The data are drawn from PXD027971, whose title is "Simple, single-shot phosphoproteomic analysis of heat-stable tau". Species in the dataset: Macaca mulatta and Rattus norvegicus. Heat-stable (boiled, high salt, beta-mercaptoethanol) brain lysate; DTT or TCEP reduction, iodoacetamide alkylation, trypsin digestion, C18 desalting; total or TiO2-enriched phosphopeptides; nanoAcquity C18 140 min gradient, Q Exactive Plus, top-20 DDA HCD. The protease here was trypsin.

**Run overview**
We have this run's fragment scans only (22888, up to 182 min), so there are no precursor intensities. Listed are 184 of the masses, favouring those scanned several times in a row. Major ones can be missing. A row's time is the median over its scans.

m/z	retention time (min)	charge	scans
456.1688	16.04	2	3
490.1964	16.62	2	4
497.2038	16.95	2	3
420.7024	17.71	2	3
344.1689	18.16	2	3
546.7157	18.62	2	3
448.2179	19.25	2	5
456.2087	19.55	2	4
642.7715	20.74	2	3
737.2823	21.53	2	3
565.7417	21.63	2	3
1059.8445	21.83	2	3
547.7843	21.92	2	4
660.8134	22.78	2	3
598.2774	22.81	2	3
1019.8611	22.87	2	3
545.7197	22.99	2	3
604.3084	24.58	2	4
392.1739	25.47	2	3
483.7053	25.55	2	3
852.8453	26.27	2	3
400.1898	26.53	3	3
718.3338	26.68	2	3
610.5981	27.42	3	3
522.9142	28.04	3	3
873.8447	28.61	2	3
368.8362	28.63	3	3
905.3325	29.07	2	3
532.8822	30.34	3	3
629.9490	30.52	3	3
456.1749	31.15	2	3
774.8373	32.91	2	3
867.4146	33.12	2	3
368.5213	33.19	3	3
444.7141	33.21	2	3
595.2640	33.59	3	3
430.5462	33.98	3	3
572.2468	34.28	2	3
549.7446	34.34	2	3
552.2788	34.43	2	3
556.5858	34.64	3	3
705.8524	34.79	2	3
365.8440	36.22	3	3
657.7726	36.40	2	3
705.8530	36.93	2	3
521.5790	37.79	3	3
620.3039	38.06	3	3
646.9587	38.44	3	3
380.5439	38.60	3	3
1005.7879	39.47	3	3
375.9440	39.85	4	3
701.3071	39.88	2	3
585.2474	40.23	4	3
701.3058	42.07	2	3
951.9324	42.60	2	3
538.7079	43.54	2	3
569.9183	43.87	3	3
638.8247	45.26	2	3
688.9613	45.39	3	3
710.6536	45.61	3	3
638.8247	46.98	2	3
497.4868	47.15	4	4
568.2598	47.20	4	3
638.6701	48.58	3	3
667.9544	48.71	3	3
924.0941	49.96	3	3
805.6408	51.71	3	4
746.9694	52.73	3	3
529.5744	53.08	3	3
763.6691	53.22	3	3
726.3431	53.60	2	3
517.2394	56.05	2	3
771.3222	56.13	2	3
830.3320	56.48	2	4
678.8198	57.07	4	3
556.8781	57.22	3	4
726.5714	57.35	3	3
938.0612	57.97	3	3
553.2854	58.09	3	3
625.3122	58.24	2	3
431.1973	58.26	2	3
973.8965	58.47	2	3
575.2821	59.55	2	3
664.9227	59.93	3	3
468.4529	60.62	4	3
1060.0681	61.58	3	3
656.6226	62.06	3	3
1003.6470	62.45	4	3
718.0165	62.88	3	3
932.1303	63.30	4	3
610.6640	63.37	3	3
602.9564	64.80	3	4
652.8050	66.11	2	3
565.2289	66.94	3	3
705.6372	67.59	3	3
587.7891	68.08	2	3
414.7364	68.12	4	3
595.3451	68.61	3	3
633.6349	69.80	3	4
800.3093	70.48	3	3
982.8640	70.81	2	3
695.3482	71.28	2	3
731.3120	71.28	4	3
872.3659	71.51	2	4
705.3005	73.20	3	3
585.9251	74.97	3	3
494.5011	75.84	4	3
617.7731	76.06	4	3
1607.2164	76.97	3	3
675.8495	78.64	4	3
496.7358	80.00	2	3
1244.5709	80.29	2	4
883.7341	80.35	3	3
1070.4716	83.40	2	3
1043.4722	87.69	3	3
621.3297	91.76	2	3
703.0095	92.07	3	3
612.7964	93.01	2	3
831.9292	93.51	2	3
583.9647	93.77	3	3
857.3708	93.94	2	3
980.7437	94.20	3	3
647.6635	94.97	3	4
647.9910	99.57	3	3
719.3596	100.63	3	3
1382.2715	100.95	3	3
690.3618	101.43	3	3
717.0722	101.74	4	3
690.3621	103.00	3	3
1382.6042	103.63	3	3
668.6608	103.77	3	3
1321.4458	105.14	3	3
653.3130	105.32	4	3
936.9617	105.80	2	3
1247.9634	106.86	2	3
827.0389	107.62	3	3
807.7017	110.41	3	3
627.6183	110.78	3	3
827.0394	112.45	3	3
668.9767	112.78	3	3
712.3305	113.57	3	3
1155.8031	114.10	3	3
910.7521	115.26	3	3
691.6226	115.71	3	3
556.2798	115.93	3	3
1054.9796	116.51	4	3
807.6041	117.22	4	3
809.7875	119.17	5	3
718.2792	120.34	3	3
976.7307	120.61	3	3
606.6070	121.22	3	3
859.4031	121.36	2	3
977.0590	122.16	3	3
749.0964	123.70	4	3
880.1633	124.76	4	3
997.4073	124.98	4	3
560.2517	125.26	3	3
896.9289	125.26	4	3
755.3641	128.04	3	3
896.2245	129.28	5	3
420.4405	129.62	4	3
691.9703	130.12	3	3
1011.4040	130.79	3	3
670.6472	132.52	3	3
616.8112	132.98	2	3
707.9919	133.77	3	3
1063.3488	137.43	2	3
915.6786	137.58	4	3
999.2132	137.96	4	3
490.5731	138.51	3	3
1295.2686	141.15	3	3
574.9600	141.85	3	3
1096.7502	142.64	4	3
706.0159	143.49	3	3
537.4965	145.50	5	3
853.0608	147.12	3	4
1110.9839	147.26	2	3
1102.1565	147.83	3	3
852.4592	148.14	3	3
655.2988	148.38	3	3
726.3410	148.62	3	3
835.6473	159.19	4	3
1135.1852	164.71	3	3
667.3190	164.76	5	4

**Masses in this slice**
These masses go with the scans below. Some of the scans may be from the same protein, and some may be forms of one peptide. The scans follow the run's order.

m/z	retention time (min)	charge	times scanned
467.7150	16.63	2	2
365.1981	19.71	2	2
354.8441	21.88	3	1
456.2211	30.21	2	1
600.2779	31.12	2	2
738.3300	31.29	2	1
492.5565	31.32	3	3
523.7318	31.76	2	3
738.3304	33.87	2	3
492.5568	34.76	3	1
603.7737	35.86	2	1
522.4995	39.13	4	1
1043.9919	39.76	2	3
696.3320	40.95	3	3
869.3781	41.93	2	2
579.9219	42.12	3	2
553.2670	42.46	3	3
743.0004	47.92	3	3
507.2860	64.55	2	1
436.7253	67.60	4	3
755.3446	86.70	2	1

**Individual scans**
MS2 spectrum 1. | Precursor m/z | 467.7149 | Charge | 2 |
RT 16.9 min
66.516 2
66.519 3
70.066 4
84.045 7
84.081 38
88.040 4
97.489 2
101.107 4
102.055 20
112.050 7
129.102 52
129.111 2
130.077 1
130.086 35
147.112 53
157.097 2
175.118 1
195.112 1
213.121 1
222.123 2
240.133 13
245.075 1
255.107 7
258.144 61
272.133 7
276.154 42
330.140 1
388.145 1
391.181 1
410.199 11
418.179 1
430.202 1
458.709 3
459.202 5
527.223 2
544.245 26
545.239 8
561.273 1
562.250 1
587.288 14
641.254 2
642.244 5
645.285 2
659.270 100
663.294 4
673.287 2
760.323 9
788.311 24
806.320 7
Proposed sequence: DRTGNDEK [confident]
Peak assignments: 659.270 b6+, 258.144 y2-H2O+, 147.112 y1+, 129.102 y1-H2O+, 276.154 y2+, 84.081 imm. K-NH3, 130.086 y1-NH3+, 544.245 b5+, 788.311 b7+, 102.055 imm. E, 410.199 y7++, 760.323 a7+, 84.045 imm. E-H2O, 255.107 b2-NH3+, 272.133 b2+, 459.202 precursor-NH3++, 642.244 b6-NH3+, 88.040 a1+, 663.294 y6+, 101.107 imm. K, 458.709 precursor-H2O++, 129.111 imm. R, 527.223 b5-NH3+, 645.285 y6-H2O+, 391.181 y3+, 330.140 b6++, 388.145 internal TGND, 245.075 internal DE, 430.202 b4+

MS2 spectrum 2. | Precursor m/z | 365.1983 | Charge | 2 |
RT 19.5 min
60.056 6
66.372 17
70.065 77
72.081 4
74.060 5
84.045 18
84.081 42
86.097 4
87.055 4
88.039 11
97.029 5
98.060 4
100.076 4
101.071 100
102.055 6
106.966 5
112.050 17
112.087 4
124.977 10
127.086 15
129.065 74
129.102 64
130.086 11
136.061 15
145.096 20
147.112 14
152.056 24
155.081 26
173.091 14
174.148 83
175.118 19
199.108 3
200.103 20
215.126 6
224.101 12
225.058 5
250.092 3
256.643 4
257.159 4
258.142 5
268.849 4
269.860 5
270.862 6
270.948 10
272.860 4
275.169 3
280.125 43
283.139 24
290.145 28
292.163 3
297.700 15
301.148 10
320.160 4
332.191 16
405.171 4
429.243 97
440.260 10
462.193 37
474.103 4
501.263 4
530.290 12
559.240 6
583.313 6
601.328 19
Proposed sequence: GAATPGQK [confident]
Peak assignments: 101.071 a2+, 429.243 y4+, 70.065 imm. P, 129.065 b2+, 129.102 y1-H2O+, 84.081 imm. K-NH3, 155.081 internal PG, 283.139 b4-H2O+, 200.103 b3+, 145.096 internal AT-CO, 601.328 y6+, 84.045 imm. Q-NH3, 332.191 y3+, 127.086 internal PG-CO, 173.091 internal AT, 147.112 y1+, 530.290 y5+, 130.086 y1-NH3+, 301.148 b4+, 583.313 y6-H2O+, 215.126 y4++, 74.060 imm. T, 258.142 y2-NH3+, 257.159 y2-H2O+, 256.643 y5-H2O++, 292.163 y6-H2O++, 275.169 y2+, 199.108 internal TP

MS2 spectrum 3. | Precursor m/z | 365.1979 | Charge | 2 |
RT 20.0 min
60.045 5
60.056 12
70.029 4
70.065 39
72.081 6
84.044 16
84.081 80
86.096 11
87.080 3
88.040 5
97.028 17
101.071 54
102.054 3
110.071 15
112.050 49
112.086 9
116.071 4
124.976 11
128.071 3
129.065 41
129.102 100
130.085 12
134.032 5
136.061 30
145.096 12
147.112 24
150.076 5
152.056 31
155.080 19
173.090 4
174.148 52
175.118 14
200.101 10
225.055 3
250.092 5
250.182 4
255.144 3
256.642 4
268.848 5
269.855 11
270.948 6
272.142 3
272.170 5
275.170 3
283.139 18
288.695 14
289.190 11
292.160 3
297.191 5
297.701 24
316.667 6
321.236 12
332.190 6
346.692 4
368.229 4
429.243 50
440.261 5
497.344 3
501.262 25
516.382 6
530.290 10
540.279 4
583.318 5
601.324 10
The same precursor as scan 2. Recurring here: scan 2's b2+, b3+, y1+, y2+, y3+, y4+, y5+ and y6+.
Proposed sequence: GAATPGQK [confident]
Peak assignments: 129.102 y1-H2O+, 84.081 imm. K-NH3, 101.071 a2+, 429.243 y4+, 129.065 b2+, 70.065 imm. P, 147.112 y1+, 283.139 b4-H2O+, 84.044 imm. Q-NH3, 130.085 y1-NH3+, 200.101 b3+, 601.324 y6+, 530.290 y5+, 332.190 y3+, 583.318 y6-H2O+, 256.642 y5-H2O++, 275.170 y2+, 292.160 y6-H2O++

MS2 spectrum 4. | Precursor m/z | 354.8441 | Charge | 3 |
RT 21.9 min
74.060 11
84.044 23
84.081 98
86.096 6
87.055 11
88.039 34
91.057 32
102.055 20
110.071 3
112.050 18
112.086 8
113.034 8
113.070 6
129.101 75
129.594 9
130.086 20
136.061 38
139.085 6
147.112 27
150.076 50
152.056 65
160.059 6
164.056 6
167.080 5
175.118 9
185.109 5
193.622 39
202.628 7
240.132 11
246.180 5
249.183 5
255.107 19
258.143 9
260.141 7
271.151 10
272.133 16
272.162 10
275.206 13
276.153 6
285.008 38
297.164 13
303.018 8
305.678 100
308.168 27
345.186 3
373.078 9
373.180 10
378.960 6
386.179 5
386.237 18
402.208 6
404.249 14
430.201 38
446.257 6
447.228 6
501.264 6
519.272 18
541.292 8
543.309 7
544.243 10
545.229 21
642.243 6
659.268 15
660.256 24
Compared with scan 1, this peptide measures about 128.10 Da heavier. The peaks in common include that scan's b2+, b4+, b5+, b6+ and y1+. Shifted by that mass: that scan's y2+ to 404.249 (y3+ here), y3+ to 519.272 (y4+ here).
Proposed sequence: DRTGNDEKK [confident]
Peak assignments: 84.081 imm. K-NH3, 129.101 y1-H2O+, 193.622 y3-H2O++, 430.201 b4+, 88.039 a1+, 147.112 y1+, 84.044 imm. E-H2O, 130.086 y1-NH3+, 102.055 imm. E, 255.107 b2-NH3+, 386.237 y3-H2O+, 519.272 y4+, 272.133 b2+, 659.268 b6+, 404.249 y3+, 275.206 y2+, 87.055 imm. N, 74.060 y1++, 544.243 b5+, 373.180 b3+, 129.594 y2-NH3++, 112.086 imm. R-NH3, 202.628 y3++, 260.141 y4++, 402.208 a4+, 642.243 b6-NH3+, 501.264 y4-H2O+, 345.186 a3+

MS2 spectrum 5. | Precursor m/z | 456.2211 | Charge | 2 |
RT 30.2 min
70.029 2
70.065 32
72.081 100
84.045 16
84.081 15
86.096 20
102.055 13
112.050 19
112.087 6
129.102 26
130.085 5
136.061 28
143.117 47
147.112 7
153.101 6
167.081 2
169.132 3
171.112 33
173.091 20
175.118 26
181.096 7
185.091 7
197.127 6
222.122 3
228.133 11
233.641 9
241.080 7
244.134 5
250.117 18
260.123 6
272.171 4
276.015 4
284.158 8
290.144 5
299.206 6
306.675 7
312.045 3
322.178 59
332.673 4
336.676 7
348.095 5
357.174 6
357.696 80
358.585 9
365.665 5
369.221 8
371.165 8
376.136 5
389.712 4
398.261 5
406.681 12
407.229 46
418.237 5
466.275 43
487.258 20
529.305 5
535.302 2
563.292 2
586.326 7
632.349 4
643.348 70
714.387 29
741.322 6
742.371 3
Proposed sequence: VAGVS[Phospho]KDR [confident]
Peak assignments: 72.081 imm. V, 357.696 y7-H3PO4++, 643.348 y6-H3PO4+, 322.178 y6-H3PO4++, 143.117 a2+, 407.229 precursor-H3PO4++, 171.112 b2+, 714.387 y7-H3PO4+, 175.118 y1+, 487.258 y4-H3PO4+, 84.081 imm. K-NH3, 406.681 y7++, 228.133 b3+, 371.165 y6++, 586.326 y5-H3PO4+, 112.087 imm. R-NH3, 741.322 y6+, 153.101 b2-H2O+, 244.134 y4-H3PO4++, 418.237 y3+, 290.144 y2+

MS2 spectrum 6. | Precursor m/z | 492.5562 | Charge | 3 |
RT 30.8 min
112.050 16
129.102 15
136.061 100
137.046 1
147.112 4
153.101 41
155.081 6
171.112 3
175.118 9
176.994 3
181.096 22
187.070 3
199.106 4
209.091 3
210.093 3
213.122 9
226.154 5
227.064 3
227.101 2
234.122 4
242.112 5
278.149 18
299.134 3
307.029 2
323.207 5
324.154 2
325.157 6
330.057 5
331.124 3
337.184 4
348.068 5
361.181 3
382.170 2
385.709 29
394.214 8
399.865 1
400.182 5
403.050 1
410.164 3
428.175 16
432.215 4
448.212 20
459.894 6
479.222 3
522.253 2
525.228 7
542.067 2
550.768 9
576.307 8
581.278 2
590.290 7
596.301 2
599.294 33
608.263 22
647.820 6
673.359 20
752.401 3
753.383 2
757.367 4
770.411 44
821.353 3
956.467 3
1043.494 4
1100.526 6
Proposed sequence: T[Phospho]PPGSGEPPKSGER [confident]
Peak assignments: 770.411 y7+, 599.294 y12++, 385.709 y7++, 181.096 y3++, 608.263 b7-H3PO4+, 448.212 y4+, 673.359 y6+, 278.149 b3-H3PO4+, 428.175 internal PGSGE, 550.768 y11++, 175.118 y1+, 576.307 y5+, 590.290 y12-H2O++, 525.228 internal PPGSGE, 155.081 internal PG, 459.894 precursor-H3PO4+++, 647.820 y13++, 1100.526 y11+, 242.112 internal PGS, 226.154 internal PK, 323.207 internal PPK, 432.215 y13+++, 337.184 y6++, 199.106 internal EP-CO, 361.181 y3+, 187.070 internal GE, 752.401 y7-H2O+, 956.467 y9+, 479.222 b6-H3PO4+, 209.091 internal EP-H2O, 299.134 internal PGSG, 331.124 internal GSGE, 522.253 y10++, 753.383 y7-NH3+, 596.301 internal PPKSGE, 227.101 internal EP, 324.154 internal EPP, 399.865 y12+++

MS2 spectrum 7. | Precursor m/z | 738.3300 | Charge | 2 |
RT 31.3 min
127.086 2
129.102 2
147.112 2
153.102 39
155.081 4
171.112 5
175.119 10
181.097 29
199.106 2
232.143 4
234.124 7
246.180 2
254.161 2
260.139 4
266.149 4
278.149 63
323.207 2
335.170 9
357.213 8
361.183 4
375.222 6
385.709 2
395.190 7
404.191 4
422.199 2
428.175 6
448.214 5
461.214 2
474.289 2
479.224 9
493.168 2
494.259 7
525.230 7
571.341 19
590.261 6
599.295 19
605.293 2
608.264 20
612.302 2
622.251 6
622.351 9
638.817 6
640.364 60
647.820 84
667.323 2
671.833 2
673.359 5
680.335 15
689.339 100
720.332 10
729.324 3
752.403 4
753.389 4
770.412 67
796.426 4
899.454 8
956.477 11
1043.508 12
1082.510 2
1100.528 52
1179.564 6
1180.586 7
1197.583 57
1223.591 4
Same neutral mass as scan 6, at another charge and at about the same time. Recurring here: scan 6's y4+, y6+, y7+, y7++, y9+, y11+, y12++ and y13++.
Proposed sequence: T[Phospho]PPGSGEPPKSGER [confident]
Peak assignments: 689.339 precursor-H3PO4++, 647.820 y13++, 770.412 y7+, 278.149 b3-H3PO4+, 1197.583 y12+, 1100.528 y11+, 181.097 b2-H3PO4+, 608.264 b7-H3PO4+, 599.295 y12++, 1043.508 y10+, 956.477 y9+, 175.119 y1+, 479.224 b6-H3PO4+, 335.170 b4-H3PO4+, 899.454 y8+, 525.230 internal PPGSGE, 638.817 y13-H2O++, 1179.564 y12-H2O+, 428.175 internal PGSGE, 448.214 y4+, 673.359 y6+, 753.389 y7-NH3+, 752.403 y7-H2O+, 155.081 internal PG, 361.183 y3+, 729.324 precursor-H2O++, 422.199 b5-H3PO4+, 1082.510 y11-H2O+, 323.207 internal PPK, 127.086 internal PG-CO, 385.709 y7++

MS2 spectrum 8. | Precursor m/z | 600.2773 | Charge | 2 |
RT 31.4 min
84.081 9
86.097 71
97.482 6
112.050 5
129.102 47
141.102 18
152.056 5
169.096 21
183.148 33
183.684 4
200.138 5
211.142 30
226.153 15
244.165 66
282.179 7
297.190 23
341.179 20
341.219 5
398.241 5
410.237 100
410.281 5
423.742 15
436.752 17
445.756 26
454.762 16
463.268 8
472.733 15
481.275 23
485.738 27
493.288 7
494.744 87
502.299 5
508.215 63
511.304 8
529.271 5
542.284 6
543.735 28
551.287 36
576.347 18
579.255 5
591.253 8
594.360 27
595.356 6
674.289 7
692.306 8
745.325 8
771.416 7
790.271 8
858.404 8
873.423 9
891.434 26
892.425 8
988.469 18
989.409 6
Proposed sequence: IPAKTT[Phospho]PS[Phospho]PK [fairly confident]
Peak assignments: 410.237 y4-H3PO4+, 494.744 y9-H3PO4++, 86.097 imm. L/I, 244.165 y2+, 508.215 y4+, 129.102 y1-H2O+, 551.287 precursor-H3PO4++, 183.148 a2+, 211.142 b2+, 543.735 y9++, 594.360 b6-H3PO4+, 891.434 y8-H3PO4+, 297.190 internal PAK, 169.096 internal PA, 141.102 internal PA-CO, 988.469 y9-H3PO4+, 226.153 y2-H2O+, 84.081 imm. K-NH3, 858.404 b8-H3PO4+, 591.253 y5-H3PO4+, 692.306 y6-H3PO4+, 790.271 y6+, 282.179 b3+, 989.409 y8+, 410.281 b4+, 579.255 internal PAKTT[Phospho], 200.138 internal AK, 398.241 internal PAKT

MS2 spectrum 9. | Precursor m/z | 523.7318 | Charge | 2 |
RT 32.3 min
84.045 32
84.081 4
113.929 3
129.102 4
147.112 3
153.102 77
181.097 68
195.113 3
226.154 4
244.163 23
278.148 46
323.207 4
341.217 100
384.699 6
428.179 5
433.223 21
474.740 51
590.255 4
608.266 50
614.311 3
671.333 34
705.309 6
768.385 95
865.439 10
Relative to scan 7, the neutral mass is about 429.20 Da lighter. Shifted by that mass: scan 7's y6+ to 244.163 (y2+ here), y7+ to 341.217 (y3+ here), y10+ to 614.311 (y6+ here), y11+ to 671.333 (y7+ here), y12+ to 768.385 (y8+ here).
Proposed sequence: T[Phospho]PPGSGEPPK [confident]
Peak assignments: 341.217 y3+, 768.385 y8+, 181.097 b2-H3PO4+, 474.740 precursor-H3PO4++, 608.266 b7-H3PO4+, 278.148 b3-H3PO4+, 671.333 y7+, 84.045 imm. E-H2O, 244.163 y2+, 433.223 y9++, 865.439 y9+, 384.699 y8++, 428.179 internal PGSGE, 129.102 y1-H2O+, 84.081 imm. K-NH3, 323.207 y3-H2O+, 226.154 y2-H2O+, 614.311 y6+, 147.112 y1+, 195.113 internal PP

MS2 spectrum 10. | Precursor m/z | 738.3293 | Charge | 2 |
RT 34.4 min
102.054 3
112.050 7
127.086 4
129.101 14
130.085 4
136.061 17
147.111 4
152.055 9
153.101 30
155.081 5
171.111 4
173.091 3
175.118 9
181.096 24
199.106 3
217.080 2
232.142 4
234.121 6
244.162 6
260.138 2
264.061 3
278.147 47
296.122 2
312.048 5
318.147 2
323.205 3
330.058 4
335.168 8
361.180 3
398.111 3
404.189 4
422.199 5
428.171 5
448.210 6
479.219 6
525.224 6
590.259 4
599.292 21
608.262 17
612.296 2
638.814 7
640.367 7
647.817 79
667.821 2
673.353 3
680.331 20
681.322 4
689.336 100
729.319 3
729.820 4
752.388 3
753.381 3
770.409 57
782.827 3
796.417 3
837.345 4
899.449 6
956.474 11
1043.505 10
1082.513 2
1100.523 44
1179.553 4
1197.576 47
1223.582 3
Same precursor as scan 7, but 3 min later. Shared peaks include scan 7's y7+, y8+, y9+, y10+, y11+, y12+, y12++ and y13++.
Proposed sequence: T[Phospho]PPGSGEPPKSGER [confident]
Peak assignments: 689.336 precursor-H3PO4++, 647.817 y13++, 770.409 y7+, 1197.576 y12+, 278.147 b3-H3PO4+, 1100.523 y11+, 181.096 b2-H3PO4+, 599.292 y12++, 608.262 b7-H3PO4+, 956.474 y9+, 1043.505 y10+, 175.118 y1+, 335.168 b4-H3PO4+, 638.814 y13-H2O++, 479.219 b6-H3PO4+, 448.210 y4+, 525.224 internal PPGSGE, 899.449 y8+, 428.171 internal PGSGE, 155.081 internal PG, 422.199 b5-H3PO4+, 127.086 internal PG-CO, 729.820 precursor-H2O++ 13C, 673.353 y6+, 753.381 y7-NH3+, 361.180 y3+, 102.054 imm. E, 323.205 internal PPK, 729.319 precursor-H2O++, 1082.513 y11-H2O+

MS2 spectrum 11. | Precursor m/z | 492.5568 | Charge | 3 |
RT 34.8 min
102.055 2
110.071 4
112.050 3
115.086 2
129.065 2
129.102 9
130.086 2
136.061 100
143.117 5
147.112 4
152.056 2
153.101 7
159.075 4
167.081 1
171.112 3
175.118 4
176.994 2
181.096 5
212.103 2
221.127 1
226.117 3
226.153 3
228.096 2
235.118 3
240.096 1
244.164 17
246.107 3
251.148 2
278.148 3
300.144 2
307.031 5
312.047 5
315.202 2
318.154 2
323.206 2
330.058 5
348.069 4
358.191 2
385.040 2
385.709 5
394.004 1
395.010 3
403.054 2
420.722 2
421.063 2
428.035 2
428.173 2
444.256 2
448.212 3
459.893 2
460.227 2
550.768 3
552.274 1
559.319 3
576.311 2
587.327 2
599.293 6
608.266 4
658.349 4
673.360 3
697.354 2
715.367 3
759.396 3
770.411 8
The same precursor as scan 6, but 4 min later. The peaks in common include that scan's y3++, y4+, y5+, y6+, y7+, y7++, y11++ and y12++.
Proposed sequence: T[Phospho]PPGSGEPPKSGER [confident]
Peak assignments: 770.411 y7+, 599.293 y12++, 385.709 y7++, 181.096 y3++, 175.118 y1+, 608.266 b7-H3PO4+, 673.360 y6+, 448.212 y4+, 278.148 b3-H3PO4+, 550.768 y11++, 460.227 precursor-H3PO4+++ 13C, 576.311 y5+, 459.893 precursor-H3PO4+++, 102.055 imm. E

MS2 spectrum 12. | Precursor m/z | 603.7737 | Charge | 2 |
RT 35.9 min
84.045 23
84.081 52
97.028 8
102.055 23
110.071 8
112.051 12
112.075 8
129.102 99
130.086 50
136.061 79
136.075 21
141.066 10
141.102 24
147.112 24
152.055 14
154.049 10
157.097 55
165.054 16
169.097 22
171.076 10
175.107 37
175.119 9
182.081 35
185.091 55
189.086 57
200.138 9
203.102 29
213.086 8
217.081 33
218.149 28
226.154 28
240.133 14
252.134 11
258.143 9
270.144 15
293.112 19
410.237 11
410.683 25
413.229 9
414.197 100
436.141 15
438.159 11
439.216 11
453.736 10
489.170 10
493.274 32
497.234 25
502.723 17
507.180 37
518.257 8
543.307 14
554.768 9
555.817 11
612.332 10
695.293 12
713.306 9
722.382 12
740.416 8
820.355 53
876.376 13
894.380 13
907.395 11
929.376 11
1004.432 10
Proposed sequence: TTPSPKT[Phospho]PPGSG [fairly confident]
Peak assignments: 414.197 y5+, 185.091 b2-H2O+, 820.355 y8+, 84.081 imm. K-NH3, 175.107 a2+, 203.102 b2+, 497.234 y6-H3PO4+, 410.683 y8++, 502.723 y10++, 722.382 y8-H3PO4+, 907.395 y9+, 252.134 internal PPG, 410.237 internal PSPK, 453.736 y10-H3PO4++, 612.332 b6+, 1004.432 y10+

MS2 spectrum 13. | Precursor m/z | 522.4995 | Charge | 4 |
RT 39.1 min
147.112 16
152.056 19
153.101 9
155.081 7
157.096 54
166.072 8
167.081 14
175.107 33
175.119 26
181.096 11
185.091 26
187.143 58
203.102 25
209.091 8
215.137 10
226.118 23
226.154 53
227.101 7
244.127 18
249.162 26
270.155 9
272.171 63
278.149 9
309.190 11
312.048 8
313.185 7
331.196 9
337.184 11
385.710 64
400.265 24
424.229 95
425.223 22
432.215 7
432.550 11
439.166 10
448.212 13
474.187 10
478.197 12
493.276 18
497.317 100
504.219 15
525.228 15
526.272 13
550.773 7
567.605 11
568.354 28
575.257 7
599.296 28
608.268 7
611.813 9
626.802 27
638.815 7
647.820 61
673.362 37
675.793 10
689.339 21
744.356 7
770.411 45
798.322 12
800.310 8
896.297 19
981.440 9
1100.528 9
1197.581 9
Relative to scan 11, this peptide measures about 611.32 Da heavier. The peaks in common include scan 11's y1+, y3++, y4+, y6+, y7+, y7++, y11++ and y12++.
Proposed sequence: TTPSPKT[Phospho]PPGSGEPPKSGER [fairly confident]
Peak assignments: 385.710 y7++, 647.820 y13++, 770.411 y7+, 673.362 y6+, 175.107 a2+, 599.296 y12++, 185.091 b2-H2O+, 175.119 y1+, 203.102 b2+, 689.339 y14-H3PO4++, 525.228 internal PPGSGE, 504.219 internal PKT[Phospho]P, 448.212 y4+, 337.184 y6++, 181.096 y3++, 567.605 y16+++, 1100.528 y11+, 1197.581 y12+, 550.773 y11++, 638.815 y13-H2O++, 313.185 internal SPK, 432.215 y13+++

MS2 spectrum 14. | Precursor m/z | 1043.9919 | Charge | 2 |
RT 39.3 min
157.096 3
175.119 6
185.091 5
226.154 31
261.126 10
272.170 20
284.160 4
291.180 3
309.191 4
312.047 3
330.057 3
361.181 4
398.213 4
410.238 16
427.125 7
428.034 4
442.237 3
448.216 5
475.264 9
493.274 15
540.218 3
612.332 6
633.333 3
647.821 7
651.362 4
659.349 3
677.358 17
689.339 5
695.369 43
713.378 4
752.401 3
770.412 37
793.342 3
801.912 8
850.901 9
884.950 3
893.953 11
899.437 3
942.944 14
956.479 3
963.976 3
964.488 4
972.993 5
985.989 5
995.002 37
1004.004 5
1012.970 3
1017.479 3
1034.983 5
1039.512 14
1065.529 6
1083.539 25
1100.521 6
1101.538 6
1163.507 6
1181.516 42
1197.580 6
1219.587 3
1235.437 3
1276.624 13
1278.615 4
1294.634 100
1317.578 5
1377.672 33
The same neutral mass as scan 13, in a different charge state and at about the same time. Shared peaks include scan 13's y1+, y4+, y7+, y11+, y12+ and y13++.
Proposed sequence: TTPSPKT[Phospho]PPGSGEPPKSGER [confident]
Peak assignments: 1294.634 y13+, 695.369 b7-H3PO4+, 995.002 precursor-H3PO4++, 770.412 y7+, 1377.672 y14-H3PO4+, 226.154 internal PK, 410.238 internal PSPK, 942.944 y18++, 1276.624 y13-H2O+, 893.953 y18-H3PO4++, 850.901 y16++, 801.912 y16-H3PO4++, 647.821 y13++, 175.119 y1+, 612.332 b6+, 1197.580 y12+, 1100.521 y11+, 185.091 b2-H2O+, 1034.983 precursor-H2O++, 1317.578 b13+, 689.339 y14-H3PO4++, 448.216 y4+, 361.181 y3+, 752.401 y7-H2O+, 793.342 b7+, 956.479 y9+, 1219.587 b13-H3PO4+

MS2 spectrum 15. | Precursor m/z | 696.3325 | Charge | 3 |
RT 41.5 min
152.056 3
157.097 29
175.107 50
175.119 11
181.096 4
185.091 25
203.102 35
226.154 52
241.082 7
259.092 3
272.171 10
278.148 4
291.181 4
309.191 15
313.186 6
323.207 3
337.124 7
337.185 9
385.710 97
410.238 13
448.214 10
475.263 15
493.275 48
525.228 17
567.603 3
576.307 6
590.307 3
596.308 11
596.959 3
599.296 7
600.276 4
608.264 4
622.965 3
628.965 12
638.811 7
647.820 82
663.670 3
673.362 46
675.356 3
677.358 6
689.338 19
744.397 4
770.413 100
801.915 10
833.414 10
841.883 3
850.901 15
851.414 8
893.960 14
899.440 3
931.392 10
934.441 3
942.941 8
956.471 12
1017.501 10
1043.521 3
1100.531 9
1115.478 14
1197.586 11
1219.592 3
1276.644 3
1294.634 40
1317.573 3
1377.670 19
The same neutral mass as scan 14, at another charge, but 2 min later. Shared peaks include that scan's y7+, y9+, y11+, y12+, y13+, y13++, y16++ and y18++.
Proposed sequence: TTPSPKT[Phospho]PPGSGEPPKSGER [confident]
Peak assignments: 770.413 y7+, 385.710 y7++, 647.820 y13++, 226.154 internal PK, 175.107 a2+, 673.362 y6+, 1294.634 y13+, 203.102 b2+, 185.091 b2-H2O+, 1377.670 y14-H3PO4+, 689.338 y14-H3PO4++, 525.228 internal PPGSGE, 850.901 y16++, 893.960 y18-H3PO4++, 410.238 internal PSPK, 956.471 y9+, 628.965 y18+++, 1197.586 y12+, 175.119 y1+, 801.915 y16-H3PO4++, 448.214 y4+, 337.185 y6++, 1100.531 y11+, 942.941 y18++, 638.811 y13-H2O++, 599.296 y12++, 576.307 y5+, 313.186 internal SPK, 181.096 y3++, 934.441 y18-NH3++, 1317.573 b13+, 323.207 internal PPK, 663.670 precursor-H3PO4+++, 1219.592 b13-H3PO4+, 1043.521 y10+

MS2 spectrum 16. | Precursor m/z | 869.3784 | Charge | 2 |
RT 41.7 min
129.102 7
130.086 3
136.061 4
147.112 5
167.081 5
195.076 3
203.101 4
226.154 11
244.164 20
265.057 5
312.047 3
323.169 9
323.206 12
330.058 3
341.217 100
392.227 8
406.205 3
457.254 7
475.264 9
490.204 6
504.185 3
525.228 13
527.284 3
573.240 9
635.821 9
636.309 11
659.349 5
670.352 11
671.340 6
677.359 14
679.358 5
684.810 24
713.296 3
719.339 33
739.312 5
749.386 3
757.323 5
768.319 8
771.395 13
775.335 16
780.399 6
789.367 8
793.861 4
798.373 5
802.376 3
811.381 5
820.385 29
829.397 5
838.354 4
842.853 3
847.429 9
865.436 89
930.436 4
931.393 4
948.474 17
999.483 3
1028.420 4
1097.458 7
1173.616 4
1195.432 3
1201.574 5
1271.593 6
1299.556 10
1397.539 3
Against scan 9, the neutral mass is about 691.29 Da heavier. Shared peaks include scan 9's y1+, y2+, y3+, y7+ and y9+.
Proposed sequence: TTPS[Phospho]PKT[Phospho]PPGSGEPPK [fairly confident]
Peak assignments: 341.217 y3+, 865.436 y9+, 719.339 y14-H3PO4++, 820.385 precursor-H3PO4++, 244.164 y2+, 948.474 y10-H3PO4+, 775.335 b7-H3PO4+, 525.228 internal PPGSGE, 323.206 y3-H2O+, 226.154 y2-H2O+, 636.309 y12++, 1299.556 b13-H3PO4+, 847.429 y9-H2O+, 768.319 y14++, 129.102 y1-H2O+, 490.204 internal PS[Phospho]PK, 671.340 y7+, 1271.593 y12+, 265.057 internal PS[Phospho], 147.112 y1+, 203.101 b2+, 1173.616 y12-H3PO4+, 130.086 y1-NH3+, 1397.539 b13+, 527.284 y5+

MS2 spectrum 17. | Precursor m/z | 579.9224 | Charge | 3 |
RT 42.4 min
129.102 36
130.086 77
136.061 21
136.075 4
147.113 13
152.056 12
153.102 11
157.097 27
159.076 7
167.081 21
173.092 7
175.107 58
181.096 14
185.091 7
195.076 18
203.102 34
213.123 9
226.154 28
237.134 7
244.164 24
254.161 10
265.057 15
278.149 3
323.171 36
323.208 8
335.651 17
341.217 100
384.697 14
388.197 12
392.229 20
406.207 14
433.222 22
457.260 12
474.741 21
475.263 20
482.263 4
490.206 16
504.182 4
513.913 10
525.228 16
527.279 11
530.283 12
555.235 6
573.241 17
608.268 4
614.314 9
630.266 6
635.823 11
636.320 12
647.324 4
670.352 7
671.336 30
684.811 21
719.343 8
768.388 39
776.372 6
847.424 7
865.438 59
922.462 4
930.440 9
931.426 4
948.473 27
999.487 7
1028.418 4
The same neutral mass as scan 16, in a different charge state. Recurring here: scan 16's b2+, y1+, y2+, y3+, y5+, y7+ and y9+.
Proposed sequence: TTPS[Phospho]PKT[Phospho]PPGSGEPPK [fairly confident] / TT[Phospho]PSPKT[Phospho]PPGSGEPPK [doubtful]
Too few site-determining ions to place the modification firmly.
Peak assignments for the first candidate: 341.217 y3+, 130.086 y1-NH3+, 865.438 y9+, 175.107 a2+, 768.388 y8+, 129.102 y1-H2O+, 203.102 b2+, 671.336 y7+, 226.154 y2-H2O+, 948.473 y10-H3PO4+, 244.164 y2+, 433.222 y9++, 474.741 y10-H3PO4++, 525.228 internal PPGSGE, 490.206 internal PS[Phospho]PK, 265.057 internal PS[Phospho], 384.697 y8++, 147.113 y1+, 527.279 y5+, 614.314 y6+, 323.208 y3-H2O+, 719.343 y14-H3PO4++, 847.424 y9-H2O+, 185.091 b2-H2O+

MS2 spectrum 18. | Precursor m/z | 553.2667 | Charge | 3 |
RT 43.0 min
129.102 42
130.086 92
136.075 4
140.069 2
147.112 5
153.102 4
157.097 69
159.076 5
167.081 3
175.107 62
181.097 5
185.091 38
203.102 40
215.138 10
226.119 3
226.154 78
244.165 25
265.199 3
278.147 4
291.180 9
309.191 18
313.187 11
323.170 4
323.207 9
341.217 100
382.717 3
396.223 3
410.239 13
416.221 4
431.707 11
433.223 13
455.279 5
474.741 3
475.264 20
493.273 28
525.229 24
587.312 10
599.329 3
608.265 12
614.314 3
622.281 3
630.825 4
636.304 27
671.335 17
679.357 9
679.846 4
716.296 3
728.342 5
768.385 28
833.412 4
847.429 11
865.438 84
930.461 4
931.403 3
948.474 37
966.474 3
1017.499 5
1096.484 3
Compared with scan 16, the neutral mass is about 79.96 Da lighter. Recurring here: scan 16's b2+, y1+, y2+, y3+, y7+, y9+ and y12++. Moved by the same mass, divided by the ion's charge: that scan's y14++ to 728.342.
Proposed sequence: TTPSPKT[Phospho]PPGSGEPPK [confident]
Peak assignments: 341.217 y3+, 130.086 y1-NH3+, 865.438 y9+, 226.154 y2-H2O+, 175.107 a2+, 129.102 y1-H2O+, 203.102 b2+, 185.091 b2-H2O+, 948.474 y10-H3PO4+, 768.385 y8+, 636.304 y12++, 244.165 y2+, 525.229 internal PPGSGE, 671.335 y7+, 433.223 y9++, 410.239 internal PSPK, 313.187 internal SPK, 847.429 y9-H2O+, 587.312 y12-H3PO4++, 679.357 y14-H3PO4++, 323.207 y3-H2O+, 147.112 y1+, 728.342 y14++, 630.825 y13-H3PO4++, 474.741 y10-H3PO4++, 614.314 y6+

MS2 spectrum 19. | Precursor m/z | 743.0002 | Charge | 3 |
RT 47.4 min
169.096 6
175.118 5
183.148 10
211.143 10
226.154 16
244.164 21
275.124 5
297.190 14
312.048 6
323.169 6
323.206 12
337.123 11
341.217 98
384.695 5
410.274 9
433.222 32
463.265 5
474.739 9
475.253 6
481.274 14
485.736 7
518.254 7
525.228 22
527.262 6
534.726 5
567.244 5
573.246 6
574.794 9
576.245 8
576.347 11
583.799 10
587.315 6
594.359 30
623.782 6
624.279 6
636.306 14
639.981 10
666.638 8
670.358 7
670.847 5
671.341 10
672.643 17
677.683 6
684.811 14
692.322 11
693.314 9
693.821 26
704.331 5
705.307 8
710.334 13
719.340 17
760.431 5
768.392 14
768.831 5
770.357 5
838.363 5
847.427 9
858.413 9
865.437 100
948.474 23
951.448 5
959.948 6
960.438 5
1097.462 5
Against scan 17, this peptide measures about 489.23 Da heavier. Recurring here: scan 17's y2+, y3+, y8+, y8++, y9+ and y9++.
Proposed sequence: IPAKTT[Phospho]PS[Phospho]PKT[Phospho]PPGSGEPPK [leaning] / IPAKT[Phospho]TPS[Phospho]PKT[Phospho]PPGSGEPPK [doubtful]
Too few site-determining ions to place the modification firmly.
Peak assignments for the first candidate: 865.437 y9+, 341.217 y3+, 433.222 y9++, 594.359 b6-H3PO4+, 948.474 y10-H3PO4+, 525.228 internal PPGSGE, 244.164 y2+, 719.340 y14-H3PO4++, 226.154 y2-H2O+, 768.392 y8+, 297.190 internal PAK, 636.306 y12++, 710.334 precursor-H3PO4+++, 323.206 y3-H2O+, 183.148 a2+, 211.143 b2+, 847.427 y9-H2O+, 858.413 b8-H3PO4+, 410.274 b4+, 474.739 y10-H3PO4++, 705.307 y19+++, 587.315 y12-H3PO4++, 169.096 internal PA, 384.695 y8++

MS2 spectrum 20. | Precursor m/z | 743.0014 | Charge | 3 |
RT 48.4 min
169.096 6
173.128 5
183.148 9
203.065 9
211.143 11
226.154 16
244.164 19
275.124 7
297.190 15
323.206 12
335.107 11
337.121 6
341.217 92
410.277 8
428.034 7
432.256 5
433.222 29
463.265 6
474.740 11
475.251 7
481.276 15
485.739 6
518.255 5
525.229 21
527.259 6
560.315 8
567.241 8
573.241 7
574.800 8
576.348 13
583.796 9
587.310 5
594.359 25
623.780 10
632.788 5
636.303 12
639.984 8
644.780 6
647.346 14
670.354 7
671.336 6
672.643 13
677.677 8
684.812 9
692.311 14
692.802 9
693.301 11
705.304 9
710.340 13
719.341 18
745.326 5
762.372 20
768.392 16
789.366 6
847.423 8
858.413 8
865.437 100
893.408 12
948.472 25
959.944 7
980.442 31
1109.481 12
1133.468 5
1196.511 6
Relative to scan 17, the neutral mass is about 489.24 Da heavier. Recurring here: that scan's y2+, y3+, y7+, y8+, y9+ and y9++.
Proposed sequence: IPAKTT[Phospho]PS[Phospho]PKT[Phospho]PPGSGEPPK [leaning] / IPAKT[Phospho]TPS[Phospho]PKT[Phospho]PPGSGEPPK [doubtful]
Too few site-determining ions to place the modification firmly.
Peak assignments for the first candidate: 865.437 y9+, 341.217 y3+, 433.222 y9++, 594.359 b6-H3PO4+, 948.472 y10-H3PO4+, 525.229 internal PPGSGE, 244.164 y2+, 719.341 y14-H3PO4++, 768.392 y8+, 226.154 y2-H2O+, 297.190 internal PAK, 710.340 precursor-H3PO4+++, 323.206 y3-H2O+, 636.303 y12++, 474.740 y10-H3PO4++, 211.143 b2+, 183.148 a2+, 705.304 y19+++, 410.277 b4+, 858.413 b8-H3PO4+, 847.423 y9-H2O+, 169.096 internal PA, 671.336 y7+, 587.310 y12-H3PO4++, 632.788 b11-H3PO4++

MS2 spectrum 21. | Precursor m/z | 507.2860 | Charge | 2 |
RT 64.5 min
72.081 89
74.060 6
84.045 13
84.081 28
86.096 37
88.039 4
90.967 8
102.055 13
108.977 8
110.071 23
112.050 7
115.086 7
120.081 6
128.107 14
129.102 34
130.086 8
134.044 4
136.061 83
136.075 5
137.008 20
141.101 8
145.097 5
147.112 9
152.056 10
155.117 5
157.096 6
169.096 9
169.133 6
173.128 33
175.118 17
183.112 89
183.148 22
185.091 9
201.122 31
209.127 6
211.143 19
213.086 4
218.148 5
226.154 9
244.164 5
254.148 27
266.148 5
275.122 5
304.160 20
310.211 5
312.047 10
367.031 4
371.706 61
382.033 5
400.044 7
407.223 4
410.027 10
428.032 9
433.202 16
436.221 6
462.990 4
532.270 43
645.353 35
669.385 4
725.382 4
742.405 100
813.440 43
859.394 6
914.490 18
Proposed sequence: VTAPLVEER [confident]
Peak assignments: 742.405 y6+, 72.081 imm. V, 183.112 b2-H2O+, 371.706 y6++, 532.270 y4+, 813.440 y7+, 86.096 imm. L/I, 645.353 y5+, 173.128 a2+, 201.122 b2+, 254.148 b3-H2O+, 183.148 internal PL-CO, 304.160 y2+, 211.143 internal PL, 914.490 y8+, 175.118 y1+, 433.202 y3+, 102.055 imm. E, 84.045 imm. E-H2O, 169.096 internal AP, 141.101 internal AP-CO, 74.060 imm. T, 244.164 a3+, 310.211 internal PLV, 407.223 y7++, 725.382 y6-NH3+

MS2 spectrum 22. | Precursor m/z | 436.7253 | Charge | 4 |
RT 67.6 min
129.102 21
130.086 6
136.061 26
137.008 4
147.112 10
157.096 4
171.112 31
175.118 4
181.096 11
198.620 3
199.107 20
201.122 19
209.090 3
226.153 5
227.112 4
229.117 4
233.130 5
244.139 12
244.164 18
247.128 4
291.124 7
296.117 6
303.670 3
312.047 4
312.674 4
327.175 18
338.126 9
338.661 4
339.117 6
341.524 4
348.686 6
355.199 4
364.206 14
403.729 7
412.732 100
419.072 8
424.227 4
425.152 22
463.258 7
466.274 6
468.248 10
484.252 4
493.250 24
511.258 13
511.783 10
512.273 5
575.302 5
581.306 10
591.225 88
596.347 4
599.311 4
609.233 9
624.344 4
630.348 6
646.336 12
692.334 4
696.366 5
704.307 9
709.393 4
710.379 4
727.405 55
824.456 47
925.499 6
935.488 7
Proposed sequence: SRT[Phospho]PSLPTPPTREPK [confident]
Peak assignments: 412.732 y7++, 591.225 b5-H2O+, 727.405 y6+, 824.456 y7+, 171.112 internal PT-CO, 425.152 b3+, 129.102 y1-H2O+, 199.107 internal PT, 201.122 internal SL, 327.175 b3-H3PO4+, 244.164 y2+, 364.206 y6++, 511.258 b5-H3PO4+, 244.139 b2+, 181.096 internal PT-H2O, 511.783 y9++, 147.112 y1+, 609.233 b5+, 704.307 b6-H2O+, 463.258 y8++, 403.729 y7-H2O++, 630.348 y5+, 925.499 y8+, 130.086 y1-NH3+, 296.117 b5-H2O++, 226.153 y2-H2O+, 355.199 y3-H2O+, 312.674 b6-H3PO4++, 709.393 y6-H2O+, 227.112 b2-NH3+, 624.344 b6-H3PO4+, 424.227 b4-H3PO4+, 341.524 y9+++, 710.379 y6-NH3+

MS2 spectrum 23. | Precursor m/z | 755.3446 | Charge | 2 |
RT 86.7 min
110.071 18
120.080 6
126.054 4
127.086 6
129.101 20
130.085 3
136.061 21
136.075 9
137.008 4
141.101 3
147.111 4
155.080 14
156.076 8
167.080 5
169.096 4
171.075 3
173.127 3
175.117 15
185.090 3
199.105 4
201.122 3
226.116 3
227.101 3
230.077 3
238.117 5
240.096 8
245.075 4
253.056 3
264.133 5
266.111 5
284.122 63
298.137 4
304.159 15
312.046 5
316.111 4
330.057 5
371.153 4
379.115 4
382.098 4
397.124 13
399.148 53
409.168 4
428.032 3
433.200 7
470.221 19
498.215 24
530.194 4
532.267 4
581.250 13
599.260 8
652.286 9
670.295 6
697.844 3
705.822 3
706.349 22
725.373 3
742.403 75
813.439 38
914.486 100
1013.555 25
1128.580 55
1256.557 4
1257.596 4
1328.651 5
Compared with scan 21, this peptide measures about 496.12 Da heavier. The peaks in common include that scan's y1+, y2+, y3+, y4+, y6+, y7+ and y8+.
Proposed sequence: T[Phospho]AEDVTAPLVEER [confident]
Peak assignments: 914.486 y8+, 742.403 y6+, 284.122 b3-H3PO4+, 1128.580 y10+, 399.148 b4-H3PO4+, 813.439 y7+, 1013.555 y9+, 498.215 b5-H3PO4+, 706.349 precursor-H3PO4++, 175.117 y1+, 304.159 y2+, 155.080 b2-H3PO4+, 599.260 b6-H3PO4+, 433.200 y3+, 670.295 b7-H3PO4+, 1328.651 y12+, 316.111 internal AED, 169.096 internal AP, 382.098 b3+, 245.075 internal ED, 532.267 y4+, 725.373 y6-NH3+, 141.101 internal AP-CO, 253.056 b2+, 173.127 internal VT-CO, 201.122 internal VT

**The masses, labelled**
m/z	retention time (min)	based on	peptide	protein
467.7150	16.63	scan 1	DRTGNDEK	Mapt
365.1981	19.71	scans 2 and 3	GAATPGQK	Mapt
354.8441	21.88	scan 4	DRTGNDEKK	Mapt
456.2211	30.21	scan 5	VAGVS[Phospho]KDR	Mapt
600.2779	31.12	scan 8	IPAKTT[Phospho]PS[Phospho]PK	Mapt
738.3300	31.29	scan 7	T[Phospho]PPGSGEPPKSGER	Mapt
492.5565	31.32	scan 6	T[Phospho]PPGSGEPPKSGER	Mapt
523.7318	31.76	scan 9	T[Phospho]PPGSGEPPK	Mapt
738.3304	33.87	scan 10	T[Phospho]PPGSGEPPKSGER	Mapt
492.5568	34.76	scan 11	T[Phospho]PPGSGEPPKSGER	Mapt
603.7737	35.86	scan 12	TTPSPKT[Phospho]PPGSG	Mapt
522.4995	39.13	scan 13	TTPSPKT[Phospho]PPGSGEPPKSGER	Mapt
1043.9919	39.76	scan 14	TTPSPKT[Phospho]PPGSGEPPKSGER	Mapt
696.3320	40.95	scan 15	TTPSPKT[Phospho]PPGSGEPPKSGER	Mapt
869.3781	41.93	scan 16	TTPS[Phospho]PKT[Phospho]PPGSGEPPK	Mapt
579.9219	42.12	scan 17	TTPS[Phospho]PKT[Phospho]PPGSGEPPK (site uncertain)	Mapt
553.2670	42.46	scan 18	TTPSPKT[Phospho]PPGSGEPPK	Mapt
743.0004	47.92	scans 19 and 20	IPAKTT[Phospho]PS[Phospho]PKT[Phospho]PPGSGEPPK (site uncertain)	Mapt
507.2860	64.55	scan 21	VTAPLVEER	Mapt
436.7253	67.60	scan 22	SRT[Phospho]PSLPTPPTREPK	Mapt
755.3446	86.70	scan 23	T[Phospho]AEDVTAPLVEER	Mapt

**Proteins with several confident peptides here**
- Scans 1, 2, 3, 4, 5, 6, 7, 8, 9, 10, 11, 12, 13, 14, 15, 16, 17, 18, 19, 20, 21, 22 and 23: 14 peptides of Microtubule-associated protein tau (Mapt, P19332, Rattus norvegicus). These scans cover residues 60-72, 370-384, 467-474, 482-505 and 521-535 of its 752 residues.